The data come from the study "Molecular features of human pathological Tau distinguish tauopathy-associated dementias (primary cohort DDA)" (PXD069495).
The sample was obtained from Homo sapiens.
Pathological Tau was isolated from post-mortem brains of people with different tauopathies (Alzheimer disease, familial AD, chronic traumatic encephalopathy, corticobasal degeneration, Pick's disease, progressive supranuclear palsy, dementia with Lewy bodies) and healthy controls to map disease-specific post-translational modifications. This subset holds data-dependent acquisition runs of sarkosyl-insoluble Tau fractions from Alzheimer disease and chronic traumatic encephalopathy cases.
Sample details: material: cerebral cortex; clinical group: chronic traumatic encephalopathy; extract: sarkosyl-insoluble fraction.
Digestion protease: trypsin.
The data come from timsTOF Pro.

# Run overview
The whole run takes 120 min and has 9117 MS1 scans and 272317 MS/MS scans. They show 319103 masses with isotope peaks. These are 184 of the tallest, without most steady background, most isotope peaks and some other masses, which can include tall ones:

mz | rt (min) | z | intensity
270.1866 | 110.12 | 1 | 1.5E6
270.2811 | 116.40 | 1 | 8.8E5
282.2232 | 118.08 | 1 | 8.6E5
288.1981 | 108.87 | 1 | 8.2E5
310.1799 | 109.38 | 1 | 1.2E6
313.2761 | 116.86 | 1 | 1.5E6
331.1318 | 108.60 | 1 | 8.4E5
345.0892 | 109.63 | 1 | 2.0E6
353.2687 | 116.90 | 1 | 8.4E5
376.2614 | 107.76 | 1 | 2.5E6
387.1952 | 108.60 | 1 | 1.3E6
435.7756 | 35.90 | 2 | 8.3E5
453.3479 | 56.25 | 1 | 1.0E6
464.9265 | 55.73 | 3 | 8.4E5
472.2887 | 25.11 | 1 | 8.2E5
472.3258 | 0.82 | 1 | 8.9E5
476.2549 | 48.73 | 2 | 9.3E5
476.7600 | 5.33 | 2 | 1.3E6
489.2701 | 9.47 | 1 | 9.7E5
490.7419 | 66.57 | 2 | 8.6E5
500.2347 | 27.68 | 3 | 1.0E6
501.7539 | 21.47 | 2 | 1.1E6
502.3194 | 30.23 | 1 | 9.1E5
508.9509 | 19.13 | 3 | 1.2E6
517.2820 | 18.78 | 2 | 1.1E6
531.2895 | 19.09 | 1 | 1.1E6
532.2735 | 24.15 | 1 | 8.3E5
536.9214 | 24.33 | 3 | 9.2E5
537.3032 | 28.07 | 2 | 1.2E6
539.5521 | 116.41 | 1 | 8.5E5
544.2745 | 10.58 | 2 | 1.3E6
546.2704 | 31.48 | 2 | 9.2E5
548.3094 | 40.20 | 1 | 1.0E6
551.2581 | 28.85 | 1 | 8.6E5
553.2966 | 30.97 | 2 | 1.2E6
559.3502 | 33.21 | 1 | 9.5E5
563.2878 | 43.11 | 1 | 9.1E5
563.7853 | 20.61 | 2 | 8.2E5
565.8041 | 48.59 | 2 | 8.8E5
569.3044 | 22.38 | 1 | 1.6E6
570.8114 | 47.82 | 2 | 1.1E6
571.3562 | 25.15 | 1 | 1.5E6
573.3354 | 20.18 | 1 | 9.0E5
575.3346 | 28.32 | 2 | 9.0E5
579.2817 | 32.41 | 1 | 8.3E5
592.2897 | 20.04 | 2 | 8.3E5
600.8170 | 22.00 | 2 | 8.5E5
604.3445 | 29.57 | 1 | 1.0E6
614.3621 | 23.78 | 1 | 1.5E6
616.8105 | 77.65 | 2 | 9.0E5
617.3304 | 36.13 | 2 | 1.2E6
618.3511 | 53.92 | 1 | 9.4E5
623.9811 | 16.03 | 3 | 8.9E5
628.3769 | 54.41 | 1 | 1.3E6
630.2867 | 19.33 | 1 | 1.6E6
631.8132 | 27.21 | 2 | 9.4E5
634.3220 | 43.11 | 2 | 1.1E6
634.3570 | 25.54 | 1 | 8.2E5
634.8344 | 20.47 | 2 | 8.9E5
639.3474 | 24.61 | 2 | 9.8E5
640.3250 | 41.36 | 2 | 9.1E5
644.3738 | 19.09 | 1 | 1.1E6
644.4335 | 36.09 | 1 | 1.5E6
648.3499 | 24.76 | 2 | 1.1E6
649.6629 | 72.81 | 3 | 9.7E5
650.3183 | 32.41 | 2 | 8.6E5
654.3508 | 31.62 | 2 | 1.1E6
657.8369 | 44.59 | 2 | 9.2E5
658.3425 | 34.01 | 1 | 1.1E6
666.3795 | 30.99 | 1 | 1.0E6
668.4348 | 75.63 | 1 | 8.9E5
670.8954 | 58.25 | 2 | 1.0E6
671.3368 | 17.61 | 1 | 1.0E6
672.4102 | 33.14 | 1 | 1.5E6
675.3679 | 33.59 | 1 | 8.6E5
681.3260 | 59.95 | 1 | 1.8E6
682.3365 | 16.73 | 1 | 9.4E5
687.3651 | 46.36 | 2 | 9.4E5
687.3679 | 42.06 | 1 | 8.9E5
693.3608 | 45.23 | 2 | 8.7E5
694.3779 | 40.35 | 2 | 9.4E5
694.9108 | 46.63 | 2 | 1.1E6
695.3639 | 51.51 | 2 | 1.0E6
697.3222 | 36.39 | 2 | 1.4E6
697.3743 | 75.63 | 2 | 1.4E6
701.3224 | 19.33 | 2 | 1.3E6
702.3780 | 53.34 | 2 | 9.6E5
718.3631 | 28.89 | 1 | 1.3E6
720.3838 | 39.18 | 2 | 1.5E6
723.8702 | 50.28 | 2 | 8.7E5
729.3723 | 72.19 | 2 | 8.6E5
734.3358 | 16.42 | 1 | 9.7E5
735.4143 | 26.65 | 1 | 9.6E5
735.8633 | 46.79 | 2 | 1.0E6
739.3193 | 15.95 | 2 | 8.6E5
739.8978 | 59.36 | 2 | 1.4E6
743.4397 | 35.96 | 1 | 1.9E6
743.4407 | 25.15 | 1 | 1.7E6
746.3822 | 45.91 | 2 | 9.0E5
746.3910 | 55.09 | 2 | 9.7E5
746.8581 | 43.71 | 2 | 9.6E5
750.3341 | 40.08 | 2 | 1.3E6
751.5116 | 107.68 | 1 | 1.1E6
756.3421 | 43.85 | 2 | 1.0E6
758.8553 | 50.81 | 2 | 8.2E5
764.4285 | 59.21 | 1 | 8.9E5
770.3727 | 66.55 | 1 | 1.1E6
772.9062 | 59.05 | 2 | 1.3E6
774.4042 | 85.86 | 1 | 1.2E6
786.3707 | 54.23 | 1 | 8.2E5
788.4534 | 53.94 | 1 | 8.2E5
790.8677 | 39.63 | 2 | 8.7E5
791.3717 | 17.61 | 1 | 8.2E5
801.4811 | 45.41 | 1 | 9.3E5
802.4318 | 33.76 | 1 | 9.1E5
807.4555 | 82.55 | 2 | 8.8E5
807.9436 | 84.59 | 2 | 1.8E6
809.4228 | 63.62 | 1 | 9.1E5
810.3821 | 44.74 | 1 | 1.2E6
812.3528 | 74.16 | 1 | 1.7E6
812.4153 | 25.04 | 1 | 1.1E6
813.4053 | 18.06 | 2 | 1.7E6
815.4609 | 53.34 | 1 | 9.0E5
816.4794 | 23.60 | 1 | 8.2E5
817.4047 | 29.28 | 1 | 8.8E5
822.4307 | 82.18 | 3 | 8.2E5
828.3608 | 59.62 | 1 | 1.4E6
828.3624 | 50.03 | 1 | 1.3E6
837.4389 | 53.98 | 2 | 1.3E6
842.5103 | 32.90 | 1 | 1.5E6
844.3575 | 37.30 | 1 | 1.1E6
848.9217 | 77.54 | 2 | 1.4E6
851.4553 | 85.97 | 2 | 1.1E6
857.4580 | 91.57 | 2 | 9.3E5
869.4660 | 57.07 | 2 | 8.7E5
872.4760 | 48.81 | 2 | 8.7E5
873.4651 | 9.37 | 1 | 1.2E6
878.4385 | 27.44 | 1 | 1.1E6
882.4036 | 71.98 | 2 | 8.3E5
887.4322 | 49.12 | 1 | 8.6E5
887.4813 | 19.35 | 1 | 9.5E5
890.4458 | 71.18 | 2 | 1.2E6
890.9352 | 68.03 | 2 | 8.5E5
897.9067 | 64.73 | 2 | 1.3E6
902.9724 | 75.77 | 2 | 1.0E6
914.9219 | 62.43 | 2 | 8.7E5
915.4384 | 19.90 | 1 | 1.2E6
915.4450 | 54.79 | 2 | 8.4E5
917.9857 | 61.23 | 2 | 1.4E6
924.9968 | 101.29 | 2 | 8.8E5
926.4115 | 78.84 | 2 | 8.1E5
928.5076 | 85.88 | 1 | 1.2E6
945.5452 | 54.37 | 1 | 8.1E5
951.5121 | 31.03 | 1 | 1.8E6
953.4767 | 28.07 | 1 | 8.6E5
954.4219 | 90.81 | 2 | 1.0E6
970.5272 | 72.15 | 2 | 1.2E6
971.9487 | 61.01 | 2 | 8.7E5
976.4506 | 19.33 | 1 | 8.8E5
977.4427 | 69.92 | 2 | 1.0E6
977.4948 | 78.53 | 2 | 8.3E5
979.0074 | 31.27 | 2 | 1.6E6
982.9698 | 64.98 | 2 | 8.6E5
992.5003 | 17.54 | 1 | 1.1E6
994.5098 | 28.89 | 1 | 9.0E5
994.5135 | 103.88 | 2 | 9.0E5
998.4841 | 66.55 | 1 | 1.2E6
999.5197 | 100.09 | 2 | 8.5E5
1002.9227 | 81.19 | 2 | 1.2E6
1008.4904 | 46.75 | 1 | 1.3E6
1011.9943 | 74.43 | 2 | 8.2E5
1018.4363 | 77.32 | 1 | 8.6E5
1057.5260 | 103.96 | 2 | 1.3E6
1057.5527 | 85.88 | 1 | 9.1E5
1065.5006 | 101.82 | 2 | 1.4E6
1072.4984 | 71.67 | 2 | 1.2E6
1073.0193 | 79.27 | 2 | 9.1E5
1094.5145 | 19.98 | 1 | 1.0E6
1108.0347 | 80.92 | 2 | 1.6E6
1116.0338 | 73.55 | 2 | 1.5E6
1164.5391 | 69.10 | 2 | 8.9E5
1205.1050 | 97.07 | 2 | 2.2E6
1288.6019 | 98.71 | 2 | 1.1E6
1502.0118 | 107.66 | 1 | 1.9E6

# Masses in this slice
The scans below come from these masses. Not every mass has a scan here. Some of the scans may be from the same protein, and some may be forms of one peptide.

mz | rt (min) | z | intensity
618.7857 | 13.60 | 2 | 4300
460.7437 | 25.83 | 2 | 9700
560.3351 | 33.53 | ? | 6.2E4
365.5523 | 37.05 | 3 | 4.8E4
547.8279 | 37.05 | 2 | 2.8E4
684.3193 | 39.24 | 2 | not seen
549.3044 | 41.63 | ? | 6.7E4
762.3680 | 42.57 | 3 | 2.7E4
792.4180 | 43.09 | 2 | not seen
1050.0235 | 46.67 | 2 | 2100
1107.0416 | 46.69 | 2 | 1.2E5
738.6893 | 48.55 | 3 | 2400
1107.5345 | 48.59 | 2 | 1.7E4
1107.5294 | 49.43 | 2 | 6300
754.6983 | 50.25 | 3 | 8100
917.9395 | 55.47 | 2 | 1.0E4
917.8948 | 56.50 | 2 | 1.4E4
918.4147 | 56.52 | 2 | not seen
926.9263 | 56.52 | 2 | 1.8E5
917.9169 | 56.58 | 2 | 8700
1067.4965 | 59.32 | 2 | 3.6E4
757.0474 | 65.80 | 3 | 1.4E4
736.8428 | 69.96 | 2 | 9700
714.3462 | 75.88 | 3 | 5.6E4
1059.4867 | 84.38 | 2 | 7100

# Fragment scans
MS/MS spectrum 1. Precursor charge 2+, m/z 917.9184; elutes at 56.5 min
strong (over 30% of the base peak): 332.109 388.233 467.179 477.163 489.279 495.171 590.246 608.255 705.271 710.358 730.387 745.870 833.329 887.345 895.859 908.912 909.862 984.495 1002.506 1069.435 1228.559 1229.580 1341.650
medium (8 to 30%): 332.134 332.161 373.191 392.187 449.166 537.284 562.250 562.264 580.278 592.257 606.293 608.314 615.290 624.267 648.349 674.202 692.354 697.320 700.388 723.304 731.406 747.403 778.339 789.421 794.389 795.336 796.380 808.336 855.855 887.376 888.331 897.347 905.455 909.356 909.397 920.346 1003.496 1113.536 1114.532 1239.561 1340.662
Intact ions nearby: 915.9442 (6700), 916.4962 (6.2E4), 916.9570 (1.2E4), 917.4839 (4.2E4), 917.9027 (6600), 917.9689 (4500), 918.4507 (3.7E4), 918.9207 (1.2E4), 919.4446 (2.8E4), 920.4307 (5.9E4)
Labelled peaks: 388.23 [y3] | 489.28 [y4] | 731.41 [y6] | 905.46 [y7] | 1002.51 [y8] | 1340.66 [y11] | 332.11 [b3] | 495.17 [b4] | 608.26 [b5] | 705.27 [b6] | 833.33 [b7] | 984.50 [y8-H2O] | 1113.54 [y9-NH3] | 477.16 [b4-H2O] | 590.25 [b5-H2O] | 467.18 [a4] | 908.91 [precursor-H2O++] | 909.40 [precursor-NH3++] | 1114.53 [y9-NH3 iso1]
Likeliest peptide: TDDYLD(-h2o)QPC(pam)LETVNR
Estimated confidence: very likely
Other candidates: n/a
Source protein: Rab GDP dissociation inhibitor alpha (GDI1, P31150)

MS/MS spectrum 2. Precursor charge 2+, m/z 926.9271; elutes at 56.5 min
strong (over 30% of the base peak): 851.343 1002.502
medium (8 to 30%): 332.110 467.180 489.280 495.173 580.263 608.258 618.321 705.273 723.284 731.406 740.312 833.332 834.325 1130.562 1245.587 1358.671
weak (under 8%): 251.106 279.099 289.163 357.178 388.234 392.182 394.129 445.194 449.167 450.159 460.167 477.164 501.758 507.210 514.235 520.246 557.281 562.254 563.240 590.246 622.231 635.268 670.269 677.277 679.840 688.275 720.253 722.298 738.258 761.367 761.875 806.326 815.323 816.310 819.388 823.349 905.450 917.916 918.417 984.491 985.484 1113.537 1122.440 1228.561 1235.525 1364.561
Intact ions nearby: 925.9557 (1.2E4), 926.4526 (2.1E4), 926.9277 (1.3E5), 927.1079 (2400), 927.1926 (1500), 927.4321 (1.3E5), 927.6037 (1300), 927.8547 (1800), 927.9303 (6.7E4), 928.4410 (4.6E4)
Relative to scan 1, the neutral mass is about 18.02 Da heavier. Shared peaks include scan 1's b3, b4, b5, y3, y4, y6, y7 and y8. Shifted by that mass: scan 1's b6 to 723.28, b7 to 851.34, y11 to 1358.67.
Labelled peaks: 289.16 [y2] | 388.23 [y3] | 489.28 [y4] | 618.32 [y5] | 731.41 [y6] | 905.45 [y7] | 1002.50 [y8] | 501.76 [y8++] | 1130.56 [y9] | 1245.59 [y10] | 1358.67 [y11] | 679.84 [y11++] | 761.37 [y12++] | 332.11 [b3] | 495.17 [b4] | 608.26 [b5] | 723.28 [b6] | 851.34 [b7] | 1122.44 [b9] | 1235.53 [b10] | 1364.56 [b11] | 984.49 [y8-H2O] | 985.48 [y8-NH3] | 1113.54 [y9-NH3] | 1228.56 [y10-NH3] | 477.16 [b4-H2O] | 590.25 [b5-H2O] | 705.27 [b6-H2O] | 833.33 [b7-H2O] | 834.33 [b7-NH3] | 467.18 [a4] | 580.26 [a5] | 823.35 [a7] | 917.92 [precursor-H2O++] | 918.42 [precursor-NH3++] | 279.10 [int(DY)] | 357.18 [int(LDQ)] | 392.18 [int(DYL)] | 507.21 [int(DDYL)] | 514.24 [int(PC(pam)LE)] | 761.88 [y12++ iso1]
Likeliest peptide: TDDYLDQPC(pam)LETVNR
Estimated confidence: near certain
Other candidates: n/a
Source protein: Rab GDP dissociation inhibitor alpha (GDI1, P31150)

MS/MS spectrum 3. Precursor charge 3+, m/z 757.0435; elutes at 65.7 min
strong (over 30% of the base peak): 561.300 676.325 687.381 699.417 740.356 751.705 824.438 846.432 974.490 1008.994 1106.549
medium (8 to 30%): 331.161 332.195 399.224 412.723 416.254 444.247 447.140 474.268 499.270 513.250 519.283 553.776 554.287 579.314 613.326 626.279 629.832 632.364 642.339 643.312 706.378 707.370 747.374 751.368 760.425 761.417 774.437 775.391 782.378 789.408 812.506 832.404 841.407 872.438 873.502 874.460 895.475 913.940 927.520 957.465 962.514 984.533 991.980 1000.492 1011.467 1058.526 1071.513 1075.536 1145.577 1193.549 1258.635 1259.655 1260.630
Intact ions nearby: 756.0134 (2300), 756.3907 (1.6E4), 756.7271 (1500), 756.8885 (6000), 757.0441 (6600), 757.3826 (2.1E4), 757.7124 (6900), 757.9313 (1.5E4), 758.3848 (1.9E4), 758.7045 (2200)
Labelled peaks: 332.20 [y3] | 474.27 [y5] | 687.38 [y7] | 824.44 [y8] | 412.72 [y8++] | 895.48 [y9] | 1145.58 [y11] | 629.83 [y12++] | 782.38 [y14++] | 331.16 [b3] | 444.25 [b4] | 706.38 [b6] | 1011.47 [b8] | 1106.55 [b9-H2O] | 553.78 [b9-H2O++] | 416.25 [a4] | 751.37 [precursor-NH3+++] | 751.71 [precursor-NH3+++ iso1]
Likeliest peptide: KSDIYVC(pam)MISYAHNVAAQGK
Estimated confidence: near certain
Other candidates: n/a
Source protein: Rab GDP dissociation inhibitor alpha (GDI1, P31150)

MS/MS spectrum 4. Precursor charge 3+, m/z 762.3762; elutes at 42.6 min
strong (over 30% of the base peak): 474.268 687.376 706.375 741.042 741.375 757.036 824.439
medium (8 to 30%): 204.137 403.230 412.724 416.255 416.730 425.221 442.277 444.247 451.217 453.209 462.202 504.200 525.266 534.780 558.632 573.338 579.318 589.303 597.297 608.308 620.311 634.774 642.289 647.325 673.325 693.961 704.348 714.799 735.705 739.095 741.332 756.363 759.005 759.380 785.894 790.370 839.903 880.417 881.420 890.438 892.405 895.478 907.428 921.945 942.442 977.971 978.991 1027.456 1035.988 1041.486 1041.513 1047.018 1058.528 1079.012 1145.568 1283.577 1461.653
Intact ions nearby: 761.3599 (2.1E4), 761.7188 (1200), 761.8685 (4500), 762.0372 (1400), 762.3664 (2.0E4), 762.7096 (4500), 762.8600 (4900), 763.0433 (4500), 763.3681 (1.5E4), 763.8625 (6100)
Relative to scan 3, this peptide measures about 16.00 Da heavier. The peaks in common include scan 3's b4, b6, y5, y7, y8, y8++, y9 and y11. Moved by the same mass, divided by the ion's charge: that scan's b8 to 1027.46, y14++ to 790.37.
Labelled peaks: 204.14 [y2] | 403.23 [y4] | 474.27 [y5] | 573.34 [y6] | 687.38 [y7] | 824.44 [y8] | 412.72 [y8++] | 895.48 [y9] | 1058.53 [y10] | 1145.57 [y11] | 790.37 [y14++] | 839.90 [y15++] | 977.97 [y17++] | 1079.01 [y19++] | 444.25 [b4] | 706.38 [b6] | 880.42 [b7] | 1027.46 [b8] | 1461.65 [b12] | 1041.49 [b18++] | 1041.51 [y10-NH3] | 589.30 [b5-H2O] | 741.04 [precursor-CH4SO+++] | 756.36 [precursor-H2O+++] | 741.38 [precursor-CH4SO+++ iso1]
Likeliest peptide: KSDIYVC(pam)M(ox)ISYAHNVAAQGK
Estimated confidence: near certain
Other candidates: n/a
Source protein: Rab GDP dissociation inhibitor alpha (GDI1, P31150)

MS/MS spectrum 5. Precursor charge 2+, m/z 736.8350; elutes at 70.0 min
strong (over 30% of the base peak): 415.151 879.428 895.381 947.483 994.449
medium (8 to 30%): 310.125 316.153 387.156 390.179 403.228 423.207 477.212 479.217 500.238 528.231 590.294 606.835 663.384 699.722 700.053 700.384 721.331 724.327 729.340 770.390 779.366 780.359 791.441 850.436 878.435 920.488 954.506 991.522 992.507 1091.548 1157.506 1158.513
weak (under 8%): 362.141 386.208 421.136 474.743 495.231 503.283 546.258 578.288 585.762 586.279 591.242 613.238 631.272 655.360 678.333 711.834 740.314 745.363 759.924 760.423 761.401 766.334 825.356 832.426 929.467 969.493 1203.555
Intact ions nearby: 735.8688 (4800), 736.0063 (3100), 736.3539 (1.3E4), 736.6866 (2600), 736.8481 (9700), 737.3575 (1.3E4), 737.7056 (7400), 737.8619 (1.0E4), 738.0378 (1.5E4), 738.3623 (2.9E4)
Labelled peaks: 390.18 [y3] | 477.21 [y4] | 590.29 [y5] | 721.33 [y6] | 895.38 [y7] | 994.45 [y8] | 1157.51 [y9] | 316.15 [b3] | 479.22 [b4] | 578.29 [b5] | 495.23 [int(MISY)] | 1158.51 [y9 iso1]
Likeliest peptide: SDIYVC(pam)MISYAH
Estimated confidence: near certain
Other candidates: n/a
Source protein: Rab GDP dissociation inhibitor alpha (GDI1, P31150)

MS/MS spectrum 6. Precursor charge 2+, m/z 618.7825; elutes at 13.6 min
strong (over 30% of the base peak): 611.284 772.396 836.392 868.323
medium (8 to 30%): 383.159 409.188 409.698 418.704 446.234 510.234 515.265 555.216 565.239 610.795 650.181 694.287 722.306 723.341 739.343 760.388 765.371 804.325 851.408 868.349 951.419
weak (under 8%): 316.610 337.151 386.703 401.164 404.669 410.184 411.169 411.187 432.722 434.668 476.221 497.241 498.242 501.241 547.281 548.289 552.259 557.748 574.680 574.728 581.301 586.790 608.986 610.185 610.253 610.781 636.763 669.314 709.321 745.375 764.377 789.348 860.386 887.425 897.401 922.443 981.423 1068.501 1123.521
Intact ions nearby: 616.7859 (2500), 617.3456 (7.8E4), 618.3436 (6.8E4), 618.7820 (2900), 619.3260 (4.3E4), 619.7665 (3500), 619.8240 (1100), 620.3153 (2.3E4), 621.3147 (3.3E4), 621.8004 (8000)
Labelled peaks: 409.19 [y3] | 510.23 [y4] | 611.28 [y5] | 739.34 [y6] | 836.39 [y7] | 418.70 [y7++] | 951.42 [y8] | 476.22 [y8++] | 401.16 [b4] | 446.23 [y4-CH4SO] | 547.28 [y5-CH4SO] | 722.31 [y6-NH3] | 772.40 [y7-CH4SO] | 386.70 [y7-CH4SO++] | 409.70 [y7-H2O++] | 410.18 [y7-NH3++] | 887.43 [y8-CH4SO] | 383.16 [b4-H2O] | 709.32 [b7-H2O] | 897.40 [b9-H2O]
Likeliest peptide: EGVDPQTTSM(ox)R
Estimated confidence: near certain
Other candidates: n/a
Source protein: Rab GDP dissociation inhibitor alpha (GDI1, P31150)

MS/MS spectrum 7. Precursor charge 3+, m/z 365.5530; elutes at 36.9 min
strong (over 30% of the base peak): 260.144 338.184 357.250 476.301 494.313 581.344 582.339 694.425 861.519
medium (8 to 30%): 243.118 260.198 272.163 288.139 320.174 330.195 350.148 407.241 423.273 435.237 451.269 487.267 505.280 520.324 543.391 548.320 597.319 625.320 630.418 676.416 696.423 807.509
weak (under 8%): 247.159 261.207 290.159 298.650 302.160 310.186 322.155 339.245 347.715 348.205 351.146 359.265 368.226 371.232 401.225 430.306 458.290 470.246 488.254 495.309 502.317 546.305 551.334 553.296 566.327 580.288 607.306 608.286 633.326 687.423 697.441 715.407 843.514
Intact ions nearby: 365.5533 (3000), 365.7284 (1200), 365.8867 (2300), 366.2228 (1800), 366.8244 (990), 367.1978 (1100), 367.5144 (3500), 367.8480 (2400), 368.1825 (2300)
Labelled peaks: 260.20 [y2] | 357.25 [y3] | 494.31 [y4] | 581.34 [y5] | 694.43 [y6] | 347.72 [y6++] | 807.51 [y7] | 288.14 [b2] | 401.23 [b3] | 476.30 [y4-H2O] | 676.42 [y6-H2O] | 260.14 [a2] | 320.17 [int(LSH-H2O)] | 322.16 [int(SHP)] | 338.18 [int(LSH)] | 348.21 [int(HPI)] | 435.24 [int(LSHP)] | 451.27 [int(ILSH)] | 488.25 [int(C(pam)ILS)]
Likeliest peptide: IC(pam)ILSHPIK
Estimated confidence: near certain
Other candidates: n/a
Source protein: Rab GDP dissociation inhibitor alpha (GDI1, P31150) (or a close relative)

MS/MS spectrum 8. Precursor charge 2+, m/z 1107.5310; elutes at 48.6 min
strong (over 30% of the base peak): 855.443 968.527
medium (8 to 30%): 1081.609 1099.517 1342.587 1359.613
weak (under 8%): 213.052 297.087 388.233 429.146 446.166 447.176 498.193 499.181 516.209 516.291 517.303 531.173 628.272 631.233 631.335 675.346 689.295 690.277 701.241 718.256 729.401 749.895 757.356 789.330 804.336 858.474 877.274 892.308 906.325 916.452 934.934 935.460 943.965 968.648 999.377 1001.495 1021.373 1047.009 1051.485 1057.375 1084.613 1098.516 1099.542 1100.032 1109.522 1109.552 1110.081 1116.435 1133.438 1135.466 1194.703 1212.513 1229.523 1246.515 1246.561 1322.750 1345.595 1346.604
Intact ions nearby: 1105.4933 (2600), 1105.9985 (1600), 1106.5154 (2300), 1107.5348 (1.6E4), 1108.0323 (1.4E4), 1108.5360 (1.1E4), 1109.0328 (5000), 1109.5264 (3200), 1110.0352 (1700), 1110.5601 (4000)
Labelled peaks: 388.23 [y3] | 516.29 [y4] | 855.44 [y7] | 968.53 [y8] | 1081.61 [y9] | 1194.70 [y10] | 1322.75 [y11] | 516.21 [b5] | 631.23 [b6] | 718.26 [b7] | 892.31 [b8] | 1133.44 [b10] | 1246.52 [b11] | 1359.61 [b12] | 498.19 [b5-H2O] | 499.18 [b5-NH3] | 701.24 [b7-NH3] | 1116.44 [b10-NH3] | 1229.52 [b11-NH3] | 1342.59 [b12-NH3] | 1098.52 [precursor-H2O++]
Likeliest peptide: NTNDAN(deam)SC(pam)QIIIPQNQVNR
Estimated confidence: very likely
Other candidates: n/a
Source protein: Rab GDP dissociation inhibitor alpha (GDI1, P31150) (or a close relative)

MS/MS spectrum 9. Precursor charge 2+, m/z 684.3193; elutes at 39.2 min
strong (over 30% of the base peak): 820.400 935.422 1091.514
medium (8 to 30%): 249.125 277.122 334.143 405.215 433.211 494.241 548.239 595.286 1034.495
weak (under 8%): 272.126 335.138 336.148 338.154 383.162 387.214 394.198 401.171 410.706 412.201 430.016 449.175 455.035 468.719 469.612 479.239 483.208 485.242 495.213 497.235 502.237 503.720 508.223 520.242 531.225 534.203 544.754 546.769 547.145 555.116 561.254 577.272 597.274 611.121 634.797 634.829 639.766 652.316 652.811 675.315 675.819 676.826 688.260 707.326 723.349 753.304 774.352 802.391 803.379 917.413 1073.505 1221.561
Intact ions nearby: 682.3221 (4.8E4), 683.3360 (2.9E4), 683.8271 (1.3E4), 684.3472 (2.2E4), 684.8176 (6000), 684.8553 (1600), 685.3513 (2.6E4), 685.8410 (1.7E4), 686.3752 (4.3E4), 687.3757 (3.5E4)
Labelled peaks: 494.24 [y4] | 595.29 [y5] | 723.35 [y6] | 820.40 [y7] | 410.71 [y7++] | 935.42 [y8] | 1034.50 [y9] | 1091.51 [y10] | 277.12 [b2] | 334.14 [b3] | 433.21 [b4] | 548.24 [b5] | 577.27 [y5-H2O] | 802.39 [y7-H2O] | 803.38 [y7-NH3] | 917.41 [y8-H2O] | 1073.51 [y10-H2O] | 249.13 [a2] | 405.22 [a4] | 520.24 [a5] | 675.32 [precursor-H2O++] | 272.13 [int(GVD)] | 401.17 [int(EGVD)] | 675.82 [precursor-H2O++ iso1]
Likeliest peptide: FEGVDPQTTSMR
Estimated confidence: near certain
Other candidates: n/a
Source protein: Rab GDP dissociation inhibitor alpha (GDI1, P31150)

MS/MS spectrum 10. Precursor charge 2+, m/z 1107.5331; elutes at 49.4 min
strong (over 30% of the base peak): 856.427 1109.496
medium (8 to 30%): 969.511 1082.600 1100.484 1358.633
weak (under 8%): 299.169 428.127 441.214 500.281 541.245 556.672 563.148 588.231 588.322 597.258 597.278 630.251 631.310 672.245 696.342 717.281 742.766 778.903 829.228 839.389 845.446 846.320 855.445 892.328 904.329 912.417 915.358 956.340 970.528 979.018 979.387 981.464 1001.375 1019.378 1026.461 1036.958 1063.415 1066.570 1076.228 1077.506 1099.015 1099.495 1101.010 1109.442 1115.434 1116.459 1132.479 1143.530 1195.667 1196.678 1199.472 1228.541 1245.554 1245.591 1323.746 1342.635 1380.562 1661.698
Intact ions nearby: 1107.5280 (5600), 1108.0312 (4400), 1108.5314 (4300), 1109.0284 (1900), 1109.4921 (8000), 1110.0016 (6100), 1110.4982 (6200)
Labelled peaks: 631.31 [y5] | 856.43 [y7] | 969.51 [y8] | 1082.60 [y9] | 1195.67 [y10] | 1323.75 [y11] | 630.25 [b6] | 717.28 [b7] | 1019.38 [b9] | 1132.48 [b10] | 1245.55 [b11] | 1358.63 [b12] | 839.39 [y7-NH3] | 1001.38 [b9-H2O] | 1115.43 [b10-NH3] | 1228.54 [b11-NH3] | 1099.02 [precursor-NH3++] | 1196.68 [y10 iso1]
Likeliest peptide: NTNDANSC(pam)QIIIPQNQVN(deam)R
Estimated confidence: toss-up
Other candidates: NTNDANSC(pam)QIIIPQN(deam)QVNR, long shot; NTNDANSC(pam)QIIIPQNQ(deam)VNR, long shot
Source protein: Rab GDP dissociation inhibitor alpha (GDI1, P31150) (or a close relative)

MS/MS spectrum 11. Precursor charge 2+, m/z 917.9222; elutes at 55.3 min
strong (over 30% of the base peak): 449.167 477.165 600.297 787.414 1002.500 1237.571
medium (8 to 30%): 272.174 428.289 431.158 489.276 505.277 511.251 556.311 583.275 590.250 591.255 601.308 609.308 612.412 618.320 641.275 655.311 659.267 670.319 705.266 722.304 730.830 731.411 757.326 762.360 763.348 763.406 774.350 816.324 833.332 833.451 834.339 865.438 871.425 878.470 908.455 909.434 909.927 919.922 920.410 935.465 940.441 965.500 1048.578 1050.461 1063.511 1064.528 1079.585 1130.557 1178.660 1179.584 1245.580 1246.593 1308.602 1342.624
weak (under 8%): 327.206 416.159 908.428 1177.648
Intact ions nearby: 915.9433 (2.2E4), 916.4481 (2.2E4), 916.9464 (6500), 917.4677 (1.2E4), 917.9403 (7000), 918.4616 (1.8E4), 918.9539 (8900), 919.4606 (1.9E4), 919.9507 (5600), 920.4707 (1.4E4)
Labelled peaks: 489.28 [y4] | 618.32 [y5] | 731.41 [y6] | 1002.50 [y8] | 1130.56 [y9] | 1245.58 [y10] | 477.17 [b4] | 590.25 [b5] | 705.27 [b6] | 833.33 [b7] | 449.17 [a4]
Likeliest peptide: T(-h2o)DDYLDQPC(pam)LETVNR
Estimated confidence: toss-up
Other candidates: TD(-h2o)DYLDQPC(pam)LETVNR, long shot; TDD(-h2o)YLDQPC(pam)LETVNR, long shot
Source protein: Rab GDP dissociation inhibitor alpha (GDI1, P31150)

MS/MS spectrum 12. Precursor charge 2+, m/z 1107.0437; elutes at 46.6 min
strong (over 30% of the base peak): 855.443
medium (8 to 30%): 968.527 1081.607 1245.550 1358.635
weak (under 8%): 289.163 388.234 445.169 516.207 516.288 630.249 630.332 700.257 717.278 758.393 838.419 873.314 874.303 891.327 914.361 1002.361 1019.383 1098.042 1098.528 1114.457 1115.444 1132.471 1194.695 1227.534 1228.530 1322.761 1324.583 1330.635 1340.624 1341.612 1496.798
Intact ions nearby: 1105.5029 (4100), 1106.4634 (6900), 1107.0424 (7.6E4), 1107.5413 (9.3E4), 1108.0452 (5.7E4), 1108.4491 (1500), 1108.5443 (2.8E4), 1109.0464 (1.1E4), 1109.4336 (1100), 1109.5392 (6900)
Against scan 8, the neutral mass is about 0.97 Da lighter. The peaks in common include scan 8's b5, y3, y4, y7, y8, y9, y10 and y11. Shifted by that mass: scan 8's b6 to 630.25, b7 to 717.28, b8 to 891.33, b10 to 1132.47, b11 to 1245.55.
Labelled peaks: 289.16 [y2] | 388.23 [y3] | 516.29 [y4] | 630.33 [y5] | 758.39 [y6] | 855.44 [y7] | 968.53 [y8] | 1081.61 [y9] | 1194.70 [y10] | 1322.76 [y11] | 1496.80 [y12] | 445.17 [b4] | 516.21 [b5] | 630.25 [b6] | 717.28 [b7] | 891.33 [b8] | 1019.38 [b9] | 1132.47 [b10] | 1245.55 [b11] | 1358.64 [b12] | 838.42 [y7-NH3] | 700.26 [b7-NH3] | 873.31 [b8-H2O] | 874.30 [b8-NH3] | 1002.36 [b9-NH3] | 1114.46 [b10-H2O] | 1115.44 [b10-NH3] | 1227.53 [b11-H2O] | 1228.53 [b11-NH3] | 1340.62 [b12-H2O] | 1341.61 [b12-NH3] | 1330.64 [a12] | 1098.04 [precursor-H2O++] | 1098.53 [precursor-NH3++]
Likeliest peptide: NTNDANSC(pam)QIIIPQNQVNR
Estimated confidence: near certain
Other candidates: n/a
Source protein: Rab GDP dissociation inhibitor alpha (GDI1, P31150) (or a close relative)

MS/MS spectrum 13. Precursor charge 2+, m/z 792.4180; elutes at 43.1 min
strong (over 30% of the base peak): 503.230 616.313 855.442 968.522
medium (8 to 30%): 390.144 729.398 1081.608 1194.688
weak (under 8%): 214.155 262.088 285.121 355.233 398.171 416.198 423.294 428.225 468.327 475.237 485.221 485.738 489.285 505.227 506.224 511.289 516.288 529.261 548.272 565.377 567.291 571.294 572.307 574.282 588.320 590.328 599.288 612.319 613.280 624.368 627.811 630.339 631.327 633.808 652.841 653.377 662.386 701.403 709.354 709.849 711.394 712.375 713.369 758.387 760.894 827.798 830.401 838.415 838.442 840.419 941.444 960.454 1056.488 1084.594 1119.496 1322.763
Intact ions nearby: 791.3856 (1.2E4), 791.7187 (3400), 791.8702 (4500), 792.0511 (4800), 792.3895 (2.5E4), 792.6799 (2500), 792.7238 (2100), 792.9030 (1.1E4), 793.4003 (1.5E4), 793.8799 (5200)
Compared with scan 12, the neutral mass is about 629.25 Da lighter. Shared peaks include scan 12's y4, y5, y6, y7, y8, y9, y10 and y11. Shifted by that mass: that scan's b10 to 503.23 (b4 here), b11 to 616.31 (b5 here), b12 to 729.40 (b6 here).
Labelled peaks: 516.29 [y4] | 630.34 [y5] | 758.39 [y6] | 855.44 [y7] | 428.23 [y7++] | 968.52 [y8] | 1081.61 [y9] | 1194.69 [y10] | 1322.76 [y11] | 262.09 [b2] | 390.14 [b3] | 503.23 [b4] | 616.31 [b5] | 729.40 [b6] | 838.42 [y7-NH3] | 653.38 [y11-NH3++] | 485.22 [b4-H2O] | 599.29 [b5-NH3] | 711.39 [b6-H2O] | 712.38 [b6-NH3] | 588.32 [a5] | 701.40 [a6] | 355.23 [int(QII)] | 416.20 [int(C(pam)QI)] | 567.29 [int(PQNQV)]
Likeliest peptide: SC(pam)QIIIPQNQVNR
Estimated confidence: near certain
Other candidates: n/a
Source protein: Rab GDP dissociation inhibitor alpha (GDI1, P31150) (or a close relative)

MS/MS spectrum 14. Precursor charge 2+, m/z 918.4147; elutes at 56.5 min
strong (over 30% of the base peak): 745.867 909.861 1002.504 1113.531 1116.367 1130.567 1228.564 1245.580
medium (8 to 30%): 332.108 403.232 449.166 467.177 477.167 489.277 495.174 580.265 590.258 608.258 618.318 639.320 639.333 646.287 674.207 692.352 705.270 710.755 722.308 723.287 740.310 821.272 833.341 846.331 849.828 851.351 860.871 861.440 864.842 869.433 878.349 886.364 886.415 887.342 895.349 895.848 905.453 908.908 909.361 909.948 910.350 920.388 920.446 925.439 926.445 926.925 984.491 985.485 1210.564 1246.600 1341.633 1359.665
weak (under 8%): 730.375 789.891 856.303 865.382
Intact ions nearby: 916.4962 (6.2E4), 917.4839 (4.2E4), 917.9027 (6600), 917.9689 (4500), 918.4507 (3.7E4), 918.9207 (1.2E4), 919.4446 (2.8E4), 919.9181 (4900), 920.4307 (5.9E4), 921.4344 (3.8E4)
Against scan 2, the neutral mass is about 17.02 Da lighter. The peaks in common include scan 2's b3, b4, b5, b6, y4, y5, y7 and y8. Shifted by that mass: that scan's y9 to 1113.53, y10 to 1228.56, y11 to 1341.63.
Labelled peaks: 489.28 [y4] | 618.32 [y5] | 905.45 [y7] | 1002.50 [y8] | 1113.53 [y9] | 1228.56 [y10] | 1341.63 [y11] | 332.11 [b3] | 495.17 [b4] | 608.26 [b5] | 723.29 [b6] | 984.49 [y8-H2O] | 985.49 [y8-NH3] | 1210.56 [y10-H2O] | 477.17 [b4-H2O] | 705.27 [b6-H2O] | 467.18 [a4] | 580.27 [a5]
Likeliest peptide: TDDYLDQ(-nh3)PC(pam)LETVNR
Estimated confidence: likely
Other candidates: n/a
Source protein: Rab GDP dissociation inhibitor alpha (GDI1, P31150), if the peptide is right

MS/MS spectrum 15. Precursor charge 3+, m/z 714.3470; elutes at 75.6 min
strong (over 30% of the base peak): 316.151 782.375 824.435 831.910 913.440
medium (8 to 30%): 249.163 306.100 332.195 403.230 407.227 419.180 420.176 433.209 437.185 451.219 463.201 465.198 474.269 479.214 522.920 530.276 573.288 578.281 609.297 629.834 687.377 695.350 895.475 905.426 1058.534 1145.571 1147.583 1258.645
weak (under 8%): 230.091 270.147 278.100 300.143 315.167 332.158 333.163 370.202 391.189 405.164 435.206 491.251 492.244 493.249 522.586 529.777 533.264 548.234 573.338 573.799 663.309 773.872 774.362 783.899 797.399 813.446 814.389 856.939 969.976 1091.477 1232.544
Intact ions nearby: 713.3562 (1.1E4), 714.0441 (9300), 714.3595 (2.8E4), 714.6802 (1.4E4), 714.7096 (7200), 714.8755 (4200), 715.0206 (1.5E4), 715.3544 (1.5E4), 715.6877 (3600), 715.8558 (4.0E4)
Relative to scan 3, this peptide measures about 128.09 Da lighter. Recurring here: scan 3's y3, y5, y7, y8, y9, y11, y12++ and y14++. Moved by the same mass: scan 3's b4 to 316.15 (b3 here), b6 to 578.28 (b5 here).
Labelled peaks: 332.20 [y3] | 403.23 [y4] | 474.27 [y5] | 573.34 [y6] | 687.38 [y7] | 824.44 [y8] | 895.48 [y9] | 1058.53 [y10] | 529.78 [y10++] | 1145.57 [y11] | 573.29 [y11++] | 1258.65 [y12] | 629.83 [y12++] | 695.35 [y13++] | 782.38 [y14++] | 831.91 [y15++] | 913.44 [y16++] | 609.30 [y16+++] | 969.98 [y17++] | 316.15 [b3] | 479.21 [b4] | 578.28 [b5] | 905.43 [b16++] | 315.17 [y3-NH3] | 773.87 [y14-NH3++] | 451.22 [a4] | 405.16 [int(VC(pam)M)] | 419.18 [int(C(pam)MI)] | 437.19 [int(YVC(pam))] | 491.25 [int(DIYV)] | 530.28 [y10++ iso1]
Likeliest peptide: SDIYVC(pam)MISYAHNVAAQGK
Estimated confidence: near certain
Other candidates: n/a
Source protein: Rab GDP dissociation inhibitor alpha (GDI1, P31150)

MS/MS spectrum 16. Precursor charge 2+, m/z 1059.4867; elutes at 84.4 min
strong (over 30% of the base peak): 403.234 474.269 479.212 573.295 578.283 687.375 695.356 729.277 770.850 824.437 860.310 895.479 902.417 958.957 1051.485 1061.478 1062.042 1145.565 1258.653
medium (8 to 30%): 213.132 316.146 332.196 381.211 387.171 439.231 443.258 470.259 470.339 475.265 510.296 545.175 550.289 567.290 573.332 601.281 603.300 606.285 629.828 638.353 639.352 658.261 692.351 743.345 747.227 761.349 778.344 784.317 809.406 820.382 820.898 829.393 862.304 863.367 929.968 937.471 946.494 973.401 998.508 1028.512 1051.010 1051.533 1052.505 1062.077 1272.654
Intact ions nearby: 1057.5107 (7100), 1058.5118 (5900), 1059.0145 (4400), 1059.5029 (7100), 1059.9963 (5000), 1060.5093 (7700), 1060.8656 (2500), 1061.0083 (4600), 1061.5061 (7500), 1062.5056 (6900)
Against scan 15, this peptide measures about 23.06 Da lighter. Recurring here: that scan's y7, y8, y9, y11, y11++, y12, y12++ and y13++. Shifted by that mass, divided by the ion's charge: that scan's y14++ to 770.85, y15++ to 820.38.
Labelled peaks: 332.20 [y3] | 403.23 [y4] | 474.27 [y5] | 573.33 [y6] | 687.38 [y7] | 824.44 [y8] | 895.48 [y9] | 1145.57 [y11] | 573.30 [y11++] | 1258.65 [y12] | 629.83 [y12++] | 695.36 [y13++] | 770.85 [y14++] | 820.38 [y15++] | 316.15 [b3] | 479.21 [b4] | 578.28 [b5] | 729.28 [b6] | 860.31 [b7] | 973.40 [b8] | 550.29 [a5] | 545.18 [int(YVC(triox)M)]
Likeliest peptide: SDIYVC(triox)MISYAHNVAAQGK
Estimated confidence: very likely
Other candidates: n/a
Source protein: Rab GDP dissociation inhibitor alpha (GDI1, P31150)

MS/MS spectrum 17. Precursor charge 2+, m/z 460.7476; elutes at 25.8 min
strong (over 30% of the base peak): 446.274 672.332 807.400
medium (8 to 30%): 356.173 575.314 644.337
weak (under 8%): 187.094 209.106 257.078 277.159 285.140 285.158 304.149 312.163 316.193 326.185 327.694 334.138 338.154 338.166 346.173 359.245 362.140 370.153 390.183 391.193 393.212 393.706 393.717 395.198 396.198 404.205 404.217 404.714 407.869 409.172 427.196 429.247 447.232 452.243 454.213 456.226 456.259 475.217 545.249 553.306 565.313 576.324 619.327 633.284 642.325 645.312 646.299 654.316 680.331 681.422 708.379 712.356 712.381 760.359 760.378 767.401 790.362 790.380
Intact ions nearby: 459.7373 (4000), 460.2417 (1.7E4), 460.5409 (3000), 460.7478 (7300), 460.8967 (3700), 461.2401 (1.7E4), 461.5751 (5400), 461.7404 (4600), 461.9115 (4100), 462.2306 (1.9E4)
Labelled peaks: 359.25 [y3] | 446.27 [y4] | 575.31 [y5] | 644.34 [y6] | 807.40 [y7] | 404.21 [y7++] | 277.16 [b2] | 346.17 [b3] | 475.22 [b4] | 429.25 [y4-NH3] | 790.38 [y7-NH3] | 395.20 [y7-H2O++]
Likeliest peptide: LYS(-h2o)ESLAR
Estimated confidence: very likely
Other candidates: n/a
Source protein: Rab GDP dissociation inhibitor alpha (GDI1, P31150) (or a close relative)

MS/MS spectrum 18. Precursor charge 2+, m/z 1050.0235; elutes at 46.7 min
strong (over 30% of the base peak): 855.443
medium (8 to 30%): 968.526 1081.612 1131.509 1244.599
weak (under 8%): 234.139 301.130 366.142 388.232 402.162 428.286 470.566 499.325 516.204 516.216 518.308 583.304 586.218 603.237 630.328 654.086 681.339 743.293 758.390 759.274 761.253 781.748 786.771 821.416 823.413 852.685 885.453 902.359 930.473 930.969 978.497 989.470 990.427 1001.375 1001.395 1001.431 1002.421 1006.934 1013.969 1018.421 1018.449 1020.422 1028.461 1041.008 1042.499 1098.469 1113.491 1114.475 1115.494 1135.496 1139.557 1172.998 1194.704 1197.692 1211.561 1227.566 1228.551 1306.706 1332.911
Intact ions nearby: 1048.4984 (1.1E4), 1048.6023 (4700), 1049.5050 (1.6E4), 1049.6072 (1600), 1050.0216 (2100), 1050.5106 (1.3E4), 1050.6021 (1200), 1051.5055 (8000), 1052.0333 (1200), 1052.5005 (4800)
Compared with scan 12, the neutral mass is about 114.04 Da lighter. Shared peaks include scan 12's y3, y5, y6, y7, y8, y9 and y10. Shifted by that mass: that scan's b5 to 402.16 (b4 here), b6 to 516.20 (b5 here), b7 to 603.24 (b6 here), b10 to 1018.42 (b9 here), b11 to 1131.51 (b10 here).
Labelled peaks: 388.23 [y3] | 630.33 [y5] | 758.39 [y6] | 855.44 [y7] | 968.53 [y8] | 1081.61 [y9] | 1194.70 [y10] | 402.16 [b4] | 516.20 [b5] | 603.24 [b6] | 1018.42 [b9] | 1131.51 [b10] | 1244.60 [b11] | 759.27 [b7-H2O] | 1001.40 [b9-NH3] | 1113.49 [b10-H2O] | 1114.48 [b10-NH3] | 1227.57 [b11-NH3] | 990.43 [a9] | 1041.01 [precursor-H2O++]
Likeliest peptide: TNDANSC(pam)QIIIPQNQVNR
Estimated confidence: near certain
Other candidates: n/a
Source protein: Rab GDP dissociation inhibitor alpha (GDI1, P31150) (or a close relative)

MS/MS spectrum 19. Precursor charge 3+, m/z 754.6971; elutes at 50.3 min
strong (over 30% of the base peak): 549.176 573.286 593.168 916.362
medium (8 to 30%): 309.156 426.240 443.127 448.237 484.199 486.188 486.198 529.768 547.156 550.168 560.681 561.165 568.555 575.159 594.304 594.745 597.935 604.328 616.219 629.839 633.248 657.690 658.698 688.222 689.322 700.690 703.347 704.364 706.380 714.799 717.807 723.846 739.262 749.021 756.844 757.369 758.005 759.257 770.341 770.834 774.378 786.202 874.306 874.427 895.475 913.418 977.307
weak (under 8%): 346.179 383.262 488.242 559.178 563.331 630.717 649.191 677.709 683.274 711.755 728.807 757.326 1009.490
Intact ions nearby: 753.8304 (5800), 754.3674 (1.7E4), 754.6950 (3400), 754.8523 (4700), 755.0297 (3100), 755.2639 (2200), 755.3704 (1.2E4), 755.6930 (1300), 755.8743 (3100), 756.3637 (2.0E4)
Labelled peaks: 895.48 [y9] | 448.24 [y9++] | 529.77 [y10++] | 573.29 [y11++] | 629.84 [y12++] | 703.35 [y13++] | 706.38 [b6] | 770.34 [y14-NH3++] | 426.24 [b4-H2O] | 749.02 [precursor-NH3+++]
Likeliest peptide: KSDIYVC(triox)M(ox)ISYAHNVAAQGK
Estimated confidence: long shot
Other candidates: n/a
Source protein: Rab GDP dissociation inhibitor alpha (GDI1, P31150), if the peptide is right

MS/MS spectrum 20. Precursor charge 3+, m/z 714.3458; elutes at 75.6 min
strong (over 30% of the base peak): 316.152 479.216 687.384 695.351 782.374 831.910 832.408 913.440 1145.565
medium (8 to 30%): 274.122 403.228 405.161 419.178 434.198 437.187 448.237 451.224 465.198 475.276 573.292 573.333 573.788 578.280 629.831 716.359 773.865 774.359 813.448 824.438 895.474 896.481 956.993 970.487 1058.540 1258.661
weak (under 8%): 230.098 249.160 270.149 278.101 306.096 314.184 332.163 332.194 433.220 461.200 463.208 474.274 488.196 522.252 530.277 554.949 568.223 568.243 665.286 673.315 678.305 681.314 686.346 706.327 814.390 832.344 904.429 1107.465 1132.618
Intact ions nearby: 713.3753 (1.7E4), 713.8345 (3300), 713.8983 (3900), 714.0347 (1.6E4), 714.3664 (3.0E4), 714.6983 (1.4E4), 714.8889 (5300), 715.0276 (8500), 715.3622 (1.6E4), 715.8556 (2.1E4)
Same precursor as scan 15 and at about the same time. The peaks in common include that scan's y11, y11++, y12, y12++, y13++, y14++, y15++ and y16++.
Labelled peaks: 332.19 [y3] | 403.23 [y4] | 474.27 [y5] | 573.33 [y6] | 687.38 [y7] | 824.44 [y8] | 895.47 [y9] | 448.24 [y9++] | 1058.54 [y10] | 1145.57 [y11] | 573.29 [y11++] | 1258.66 [y12] | 629.83 [y12++] | 695.35 [y13++] | 782.37 [y14++] | 831.91 [y15++] | 913.44 [y16++] | 316.15 [b3] | 479.22 [b4] | 578.28 [b5] | 314.18 [y3-H2O] | 686.35 [y13-H2O++] | 773.87 [y14-NH3++] | 904.43 [y16-H2O++] | 461.20 [b4-H2O] | 274.12 [int(VC(pam))] | 278.10 [int(C(pam)M-CO)] | 306.10 [int(C(pam)M)] | 332.16 [int(MIS)] | 405.16 [int(VC(pam)M)] | 419.18 [int(C(pam)MI)] | 437.19 [int(YVC(pam))] | 568.22 [int(YVC(pam)M)] | 832.41 [y15++ iso1] | 896.48 [y9 iso1]
Likeliest peptide: SDIYVC(pam)MISYAHNVAAQGK
Estimated confidence: near certain
Other candidates: n/a
Source protein: Rab GDP dissociation inhibitor alpha (GDI1, P31150)

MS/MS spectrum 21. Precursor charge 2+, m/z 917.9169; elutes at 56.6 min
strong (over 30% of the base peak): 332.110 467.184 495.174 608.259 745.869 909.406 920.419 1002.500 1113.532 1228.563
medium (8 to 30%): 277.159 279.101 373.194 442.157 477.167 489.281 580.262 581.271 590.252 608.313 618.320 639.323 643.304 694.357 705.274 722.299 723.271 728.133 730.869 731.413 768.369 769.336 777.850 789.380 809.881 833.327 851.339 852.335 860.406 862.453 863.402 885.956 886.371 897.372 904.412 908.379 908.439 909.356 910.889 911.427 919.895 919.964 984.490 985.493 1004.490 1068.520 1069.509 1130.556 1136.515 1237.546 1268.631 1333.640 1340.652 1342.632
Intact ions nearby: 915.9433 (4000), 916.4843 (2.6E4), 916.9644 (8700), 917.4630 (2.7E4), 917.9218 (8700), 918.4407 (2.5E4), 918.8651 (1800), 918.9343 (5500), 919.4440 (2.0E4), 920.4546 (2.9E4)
The same precursor as scan 1 and at about the same time. Shared peaks include that scan's b4, b5, b6, b7, y4, y6, y8 and y11.
Labelled peaks: 489.28 [y4] | 618.32 [y5] | 731.41 [y6] | 1002.50 [y8] | 1130.56 [y9] | 1340.65 [y11] | 809.88 [y13++] | 332.11 [b3] | 495.17 [b4] | 608.26 [b5] | 705.27 [b6] | 833.33 [b7] | 984.49 [y8-H2O] | 985.49 [y8-NH3] | 1113.53 [y9-NH3] | 477.17 [b4-H2O] | 590.25 [b5-H2O] | 580.26 [a5] | 909.41 [precursor-NH3++]
Likeliest peptide: TDDYLD(-h2o)QPC(pam)LETVNR
Estimated confidence: very likely
Other candidates: n/a
Source protein: Rab GDP dissociation inhibitor alpha (GDI1, P31150)

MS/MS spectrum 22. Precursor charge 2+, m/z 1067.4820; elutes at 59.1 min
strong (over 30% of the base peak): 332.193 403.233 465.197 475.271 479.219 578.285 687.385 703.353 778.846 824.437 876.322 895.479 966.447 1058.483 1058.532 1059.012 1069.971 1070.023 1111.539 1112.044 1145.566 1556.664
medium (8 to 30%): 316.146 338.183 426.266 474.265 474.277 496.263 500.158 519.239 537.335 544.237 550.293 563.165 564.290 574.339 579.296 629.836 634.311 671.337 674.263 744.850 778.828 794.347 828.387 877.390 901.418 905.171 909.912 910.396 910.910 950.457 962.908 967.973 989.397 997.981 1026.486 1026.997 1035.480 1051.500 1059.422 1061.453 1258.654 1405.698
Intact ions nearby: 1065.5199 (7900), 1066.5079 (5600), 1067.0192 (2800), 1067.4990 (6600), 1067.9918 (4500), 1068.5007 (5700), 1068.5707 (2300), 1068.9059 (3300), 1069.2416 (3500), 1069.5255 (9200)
Compared with scan 16, the neutral mass is about 15.99 Da heavier. Shared peaks include that scan's y4, y5, y7, y8, y9, y11, y12 and y12++. Moved by the same mass, divided by the ion's charge: that scan's b8 to 989.40, y13++ to 703.35, y14++ to 778.85, y15++ to 828.39.
Labelled peaks: 332.19 [y3] | 403.23 [y4] | 474.27 [y5] | 687.39 [y7] | 824.44 [y8] | 895.48 [y9] | 1058.53 [y10] | 1145.57 [y11] | 1258.65 [y12] | 629.84 [y12++] | 1405.70 [y13] | 703.35 [y13++] | 1556.66 [y14] | 778.85 [y14++] | 828.39 [y15++] | 909.91 [y16++] | 966.45 [y17++] | 316.15 [b3] | 479.22 [b4] | 578.29 [b5] | 876.32 [b7] | 989.40 [b8] | 564.29 [y11-H2O++] | 1035.48 [precursor-CH4SO++] | 1058.48 [precursor-H2O++]
Likeliest peptide: SDIYVC(triox)M(ox)ISYAHNVAAQGK
Estimated confidence: very likely
Other candidates: n/a
Source protein: Rab GDP dissociation inhibitor alpha (GDI1, P31150)

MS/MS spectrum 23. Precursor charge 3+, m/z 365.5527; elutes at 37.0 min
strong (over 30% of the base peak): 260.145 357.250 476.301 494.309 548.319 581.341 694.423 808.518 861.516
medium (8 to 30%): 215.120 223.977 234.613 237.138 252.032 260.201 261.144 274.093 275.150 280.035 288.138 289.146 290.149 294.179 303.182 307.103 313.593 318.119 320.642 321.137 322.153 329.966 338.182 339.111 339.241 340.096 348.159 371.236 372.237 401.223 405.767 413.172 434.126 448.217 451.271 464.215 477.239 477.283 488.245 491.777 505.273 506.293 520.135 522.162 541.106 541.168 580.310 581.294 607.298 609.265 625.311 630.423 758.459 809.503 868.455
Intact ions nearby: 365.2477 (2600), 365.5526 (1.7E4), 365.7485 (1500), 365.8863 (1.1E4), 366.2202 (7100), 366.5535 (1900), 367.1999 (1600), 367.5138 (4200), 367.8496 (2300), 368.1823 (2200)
The same precursor as scan 7 and at about the same time. The peaks in common include scan 7's b2, b3, y2, y3, y4, y5 and y6.
Labelled peaks: 260.20 [y2] | 357.25 [y3] | 494.31 [y4] | 581.34 [y5] | 694.42 [y6] | 288.14 [b2] | 401.22 [b3] | 339.24 [y3-H2O] | 476.30 [y4-H2O] | 477.28 [y4-NH3] | 260.15 [a2] | 322.15 [int(SHP)] | 338.18 [int(LSH)]
Likeliest peptide: IC(pam)ILSHPIK
Estimated confidence: near certain
Other candidates: n/a
Source protein: Rab GDP dissociation inhibitor alpha (GDI1, P31150) (or a close relative)

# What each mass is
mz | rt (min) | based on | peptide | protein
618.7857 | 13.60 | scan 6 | EGVDPQTTSM(ox)R | GDI1
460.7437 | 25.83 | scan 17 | LYS(-h2o)ESLAR | GDI1 (or a close relative)
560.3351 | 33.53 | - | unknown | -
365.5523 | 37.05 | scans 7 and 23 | IC(pam)ILSHPIK | GDI1 (or a close relative)
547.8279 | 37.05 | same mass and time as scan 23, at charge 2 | IC(pam)ILSHPIK | GDI1 (or a close relative)
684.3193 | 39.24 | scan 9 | FEGVDPQTTSMR | GDI1
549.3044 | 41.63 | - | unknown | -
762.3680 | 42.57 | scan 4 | KSDIYVC(pam)M(ox)ISYAHNVAAQGK | GDI1
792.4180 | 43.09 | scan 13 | SC(pam)QIIIPQNQVNR | GDI1 (or a close relative)
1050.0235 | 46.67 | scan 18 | TNDANSC(pam)QIIIPQNQVNR | GDI1 (or a close relative)
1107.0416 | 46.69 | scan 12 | NTNDANSC(pam)QIIIPQNQVNR | GDI1 (or a close relative)
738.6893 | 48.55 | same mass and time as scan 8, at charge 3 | NTNDAN(deam)SC(pam)QIIIPQNQVNR | GDI1 (or a close relative)
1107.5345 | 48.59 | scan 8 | NTNDAN(deam)SC(pam)QIIIPQNQVNR | GDI1 (or a close relative)
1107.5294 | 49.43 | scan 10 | NTNDANSC(pam)QIIIPQNQVN(deam)R (site uncertain) | GDI1 (or a close relative)
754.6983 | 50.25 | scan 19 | KSDIYVC(triox)M(ox)ISYAHNVAAQGK (only a guess) | GDI1, if the peptide is right
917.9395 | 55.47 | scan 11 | T(-h2o)DDYLDQPC(pam)LETVNR (site uncertain) | GDI1
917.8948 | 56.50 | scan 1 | TDDYLD(-h2o)QPC(pam)LETVNR | GDI1
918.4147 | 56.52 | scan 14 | TDDYLDQ(-nh3)PC(pam)LETVNR (uncertain) | GDI1, if the peptide is right
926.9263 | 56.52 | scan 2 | TDDYLDQPC(pam)LETVNR | GDI1
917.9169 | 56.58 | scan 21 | TDDYLD(-h2o)QPC(pam)LETVNR | GDI1
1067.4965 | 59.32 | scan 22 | SDIYVC(triox)M(ox)ISYAHNVAAQGK | GDI1
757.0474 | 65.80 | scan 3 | KSDIYVC(pam)MISYAHNVAAQGK | GDI1
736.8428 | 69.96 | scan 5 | SDIYVC(pam)MISYAH | GDI1
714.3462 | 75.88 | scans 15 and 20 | SDIYVC(pam)MISYAHNVAAQGK | GDI1
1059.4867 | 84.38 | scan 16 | SDIYVC(triox)MISYAHNVAAQGK | GDI1

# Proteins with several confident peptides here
- Scans 1, 2, 3, 4, 5, 6, 7, 8, 9, 10, 11, 12, 13, 15, 16, 17, 18, 20, 21, 22 and 23: 11 peptides of Rab GDP dissociation inhibitor alpha (GDI1, P31150). These scans cover residues 158-169, 194-208, 211-218 and 301-348 of its 447 residues. 5 of the peptides could also come from a close relative. Scans 14 and 19 may belong here too.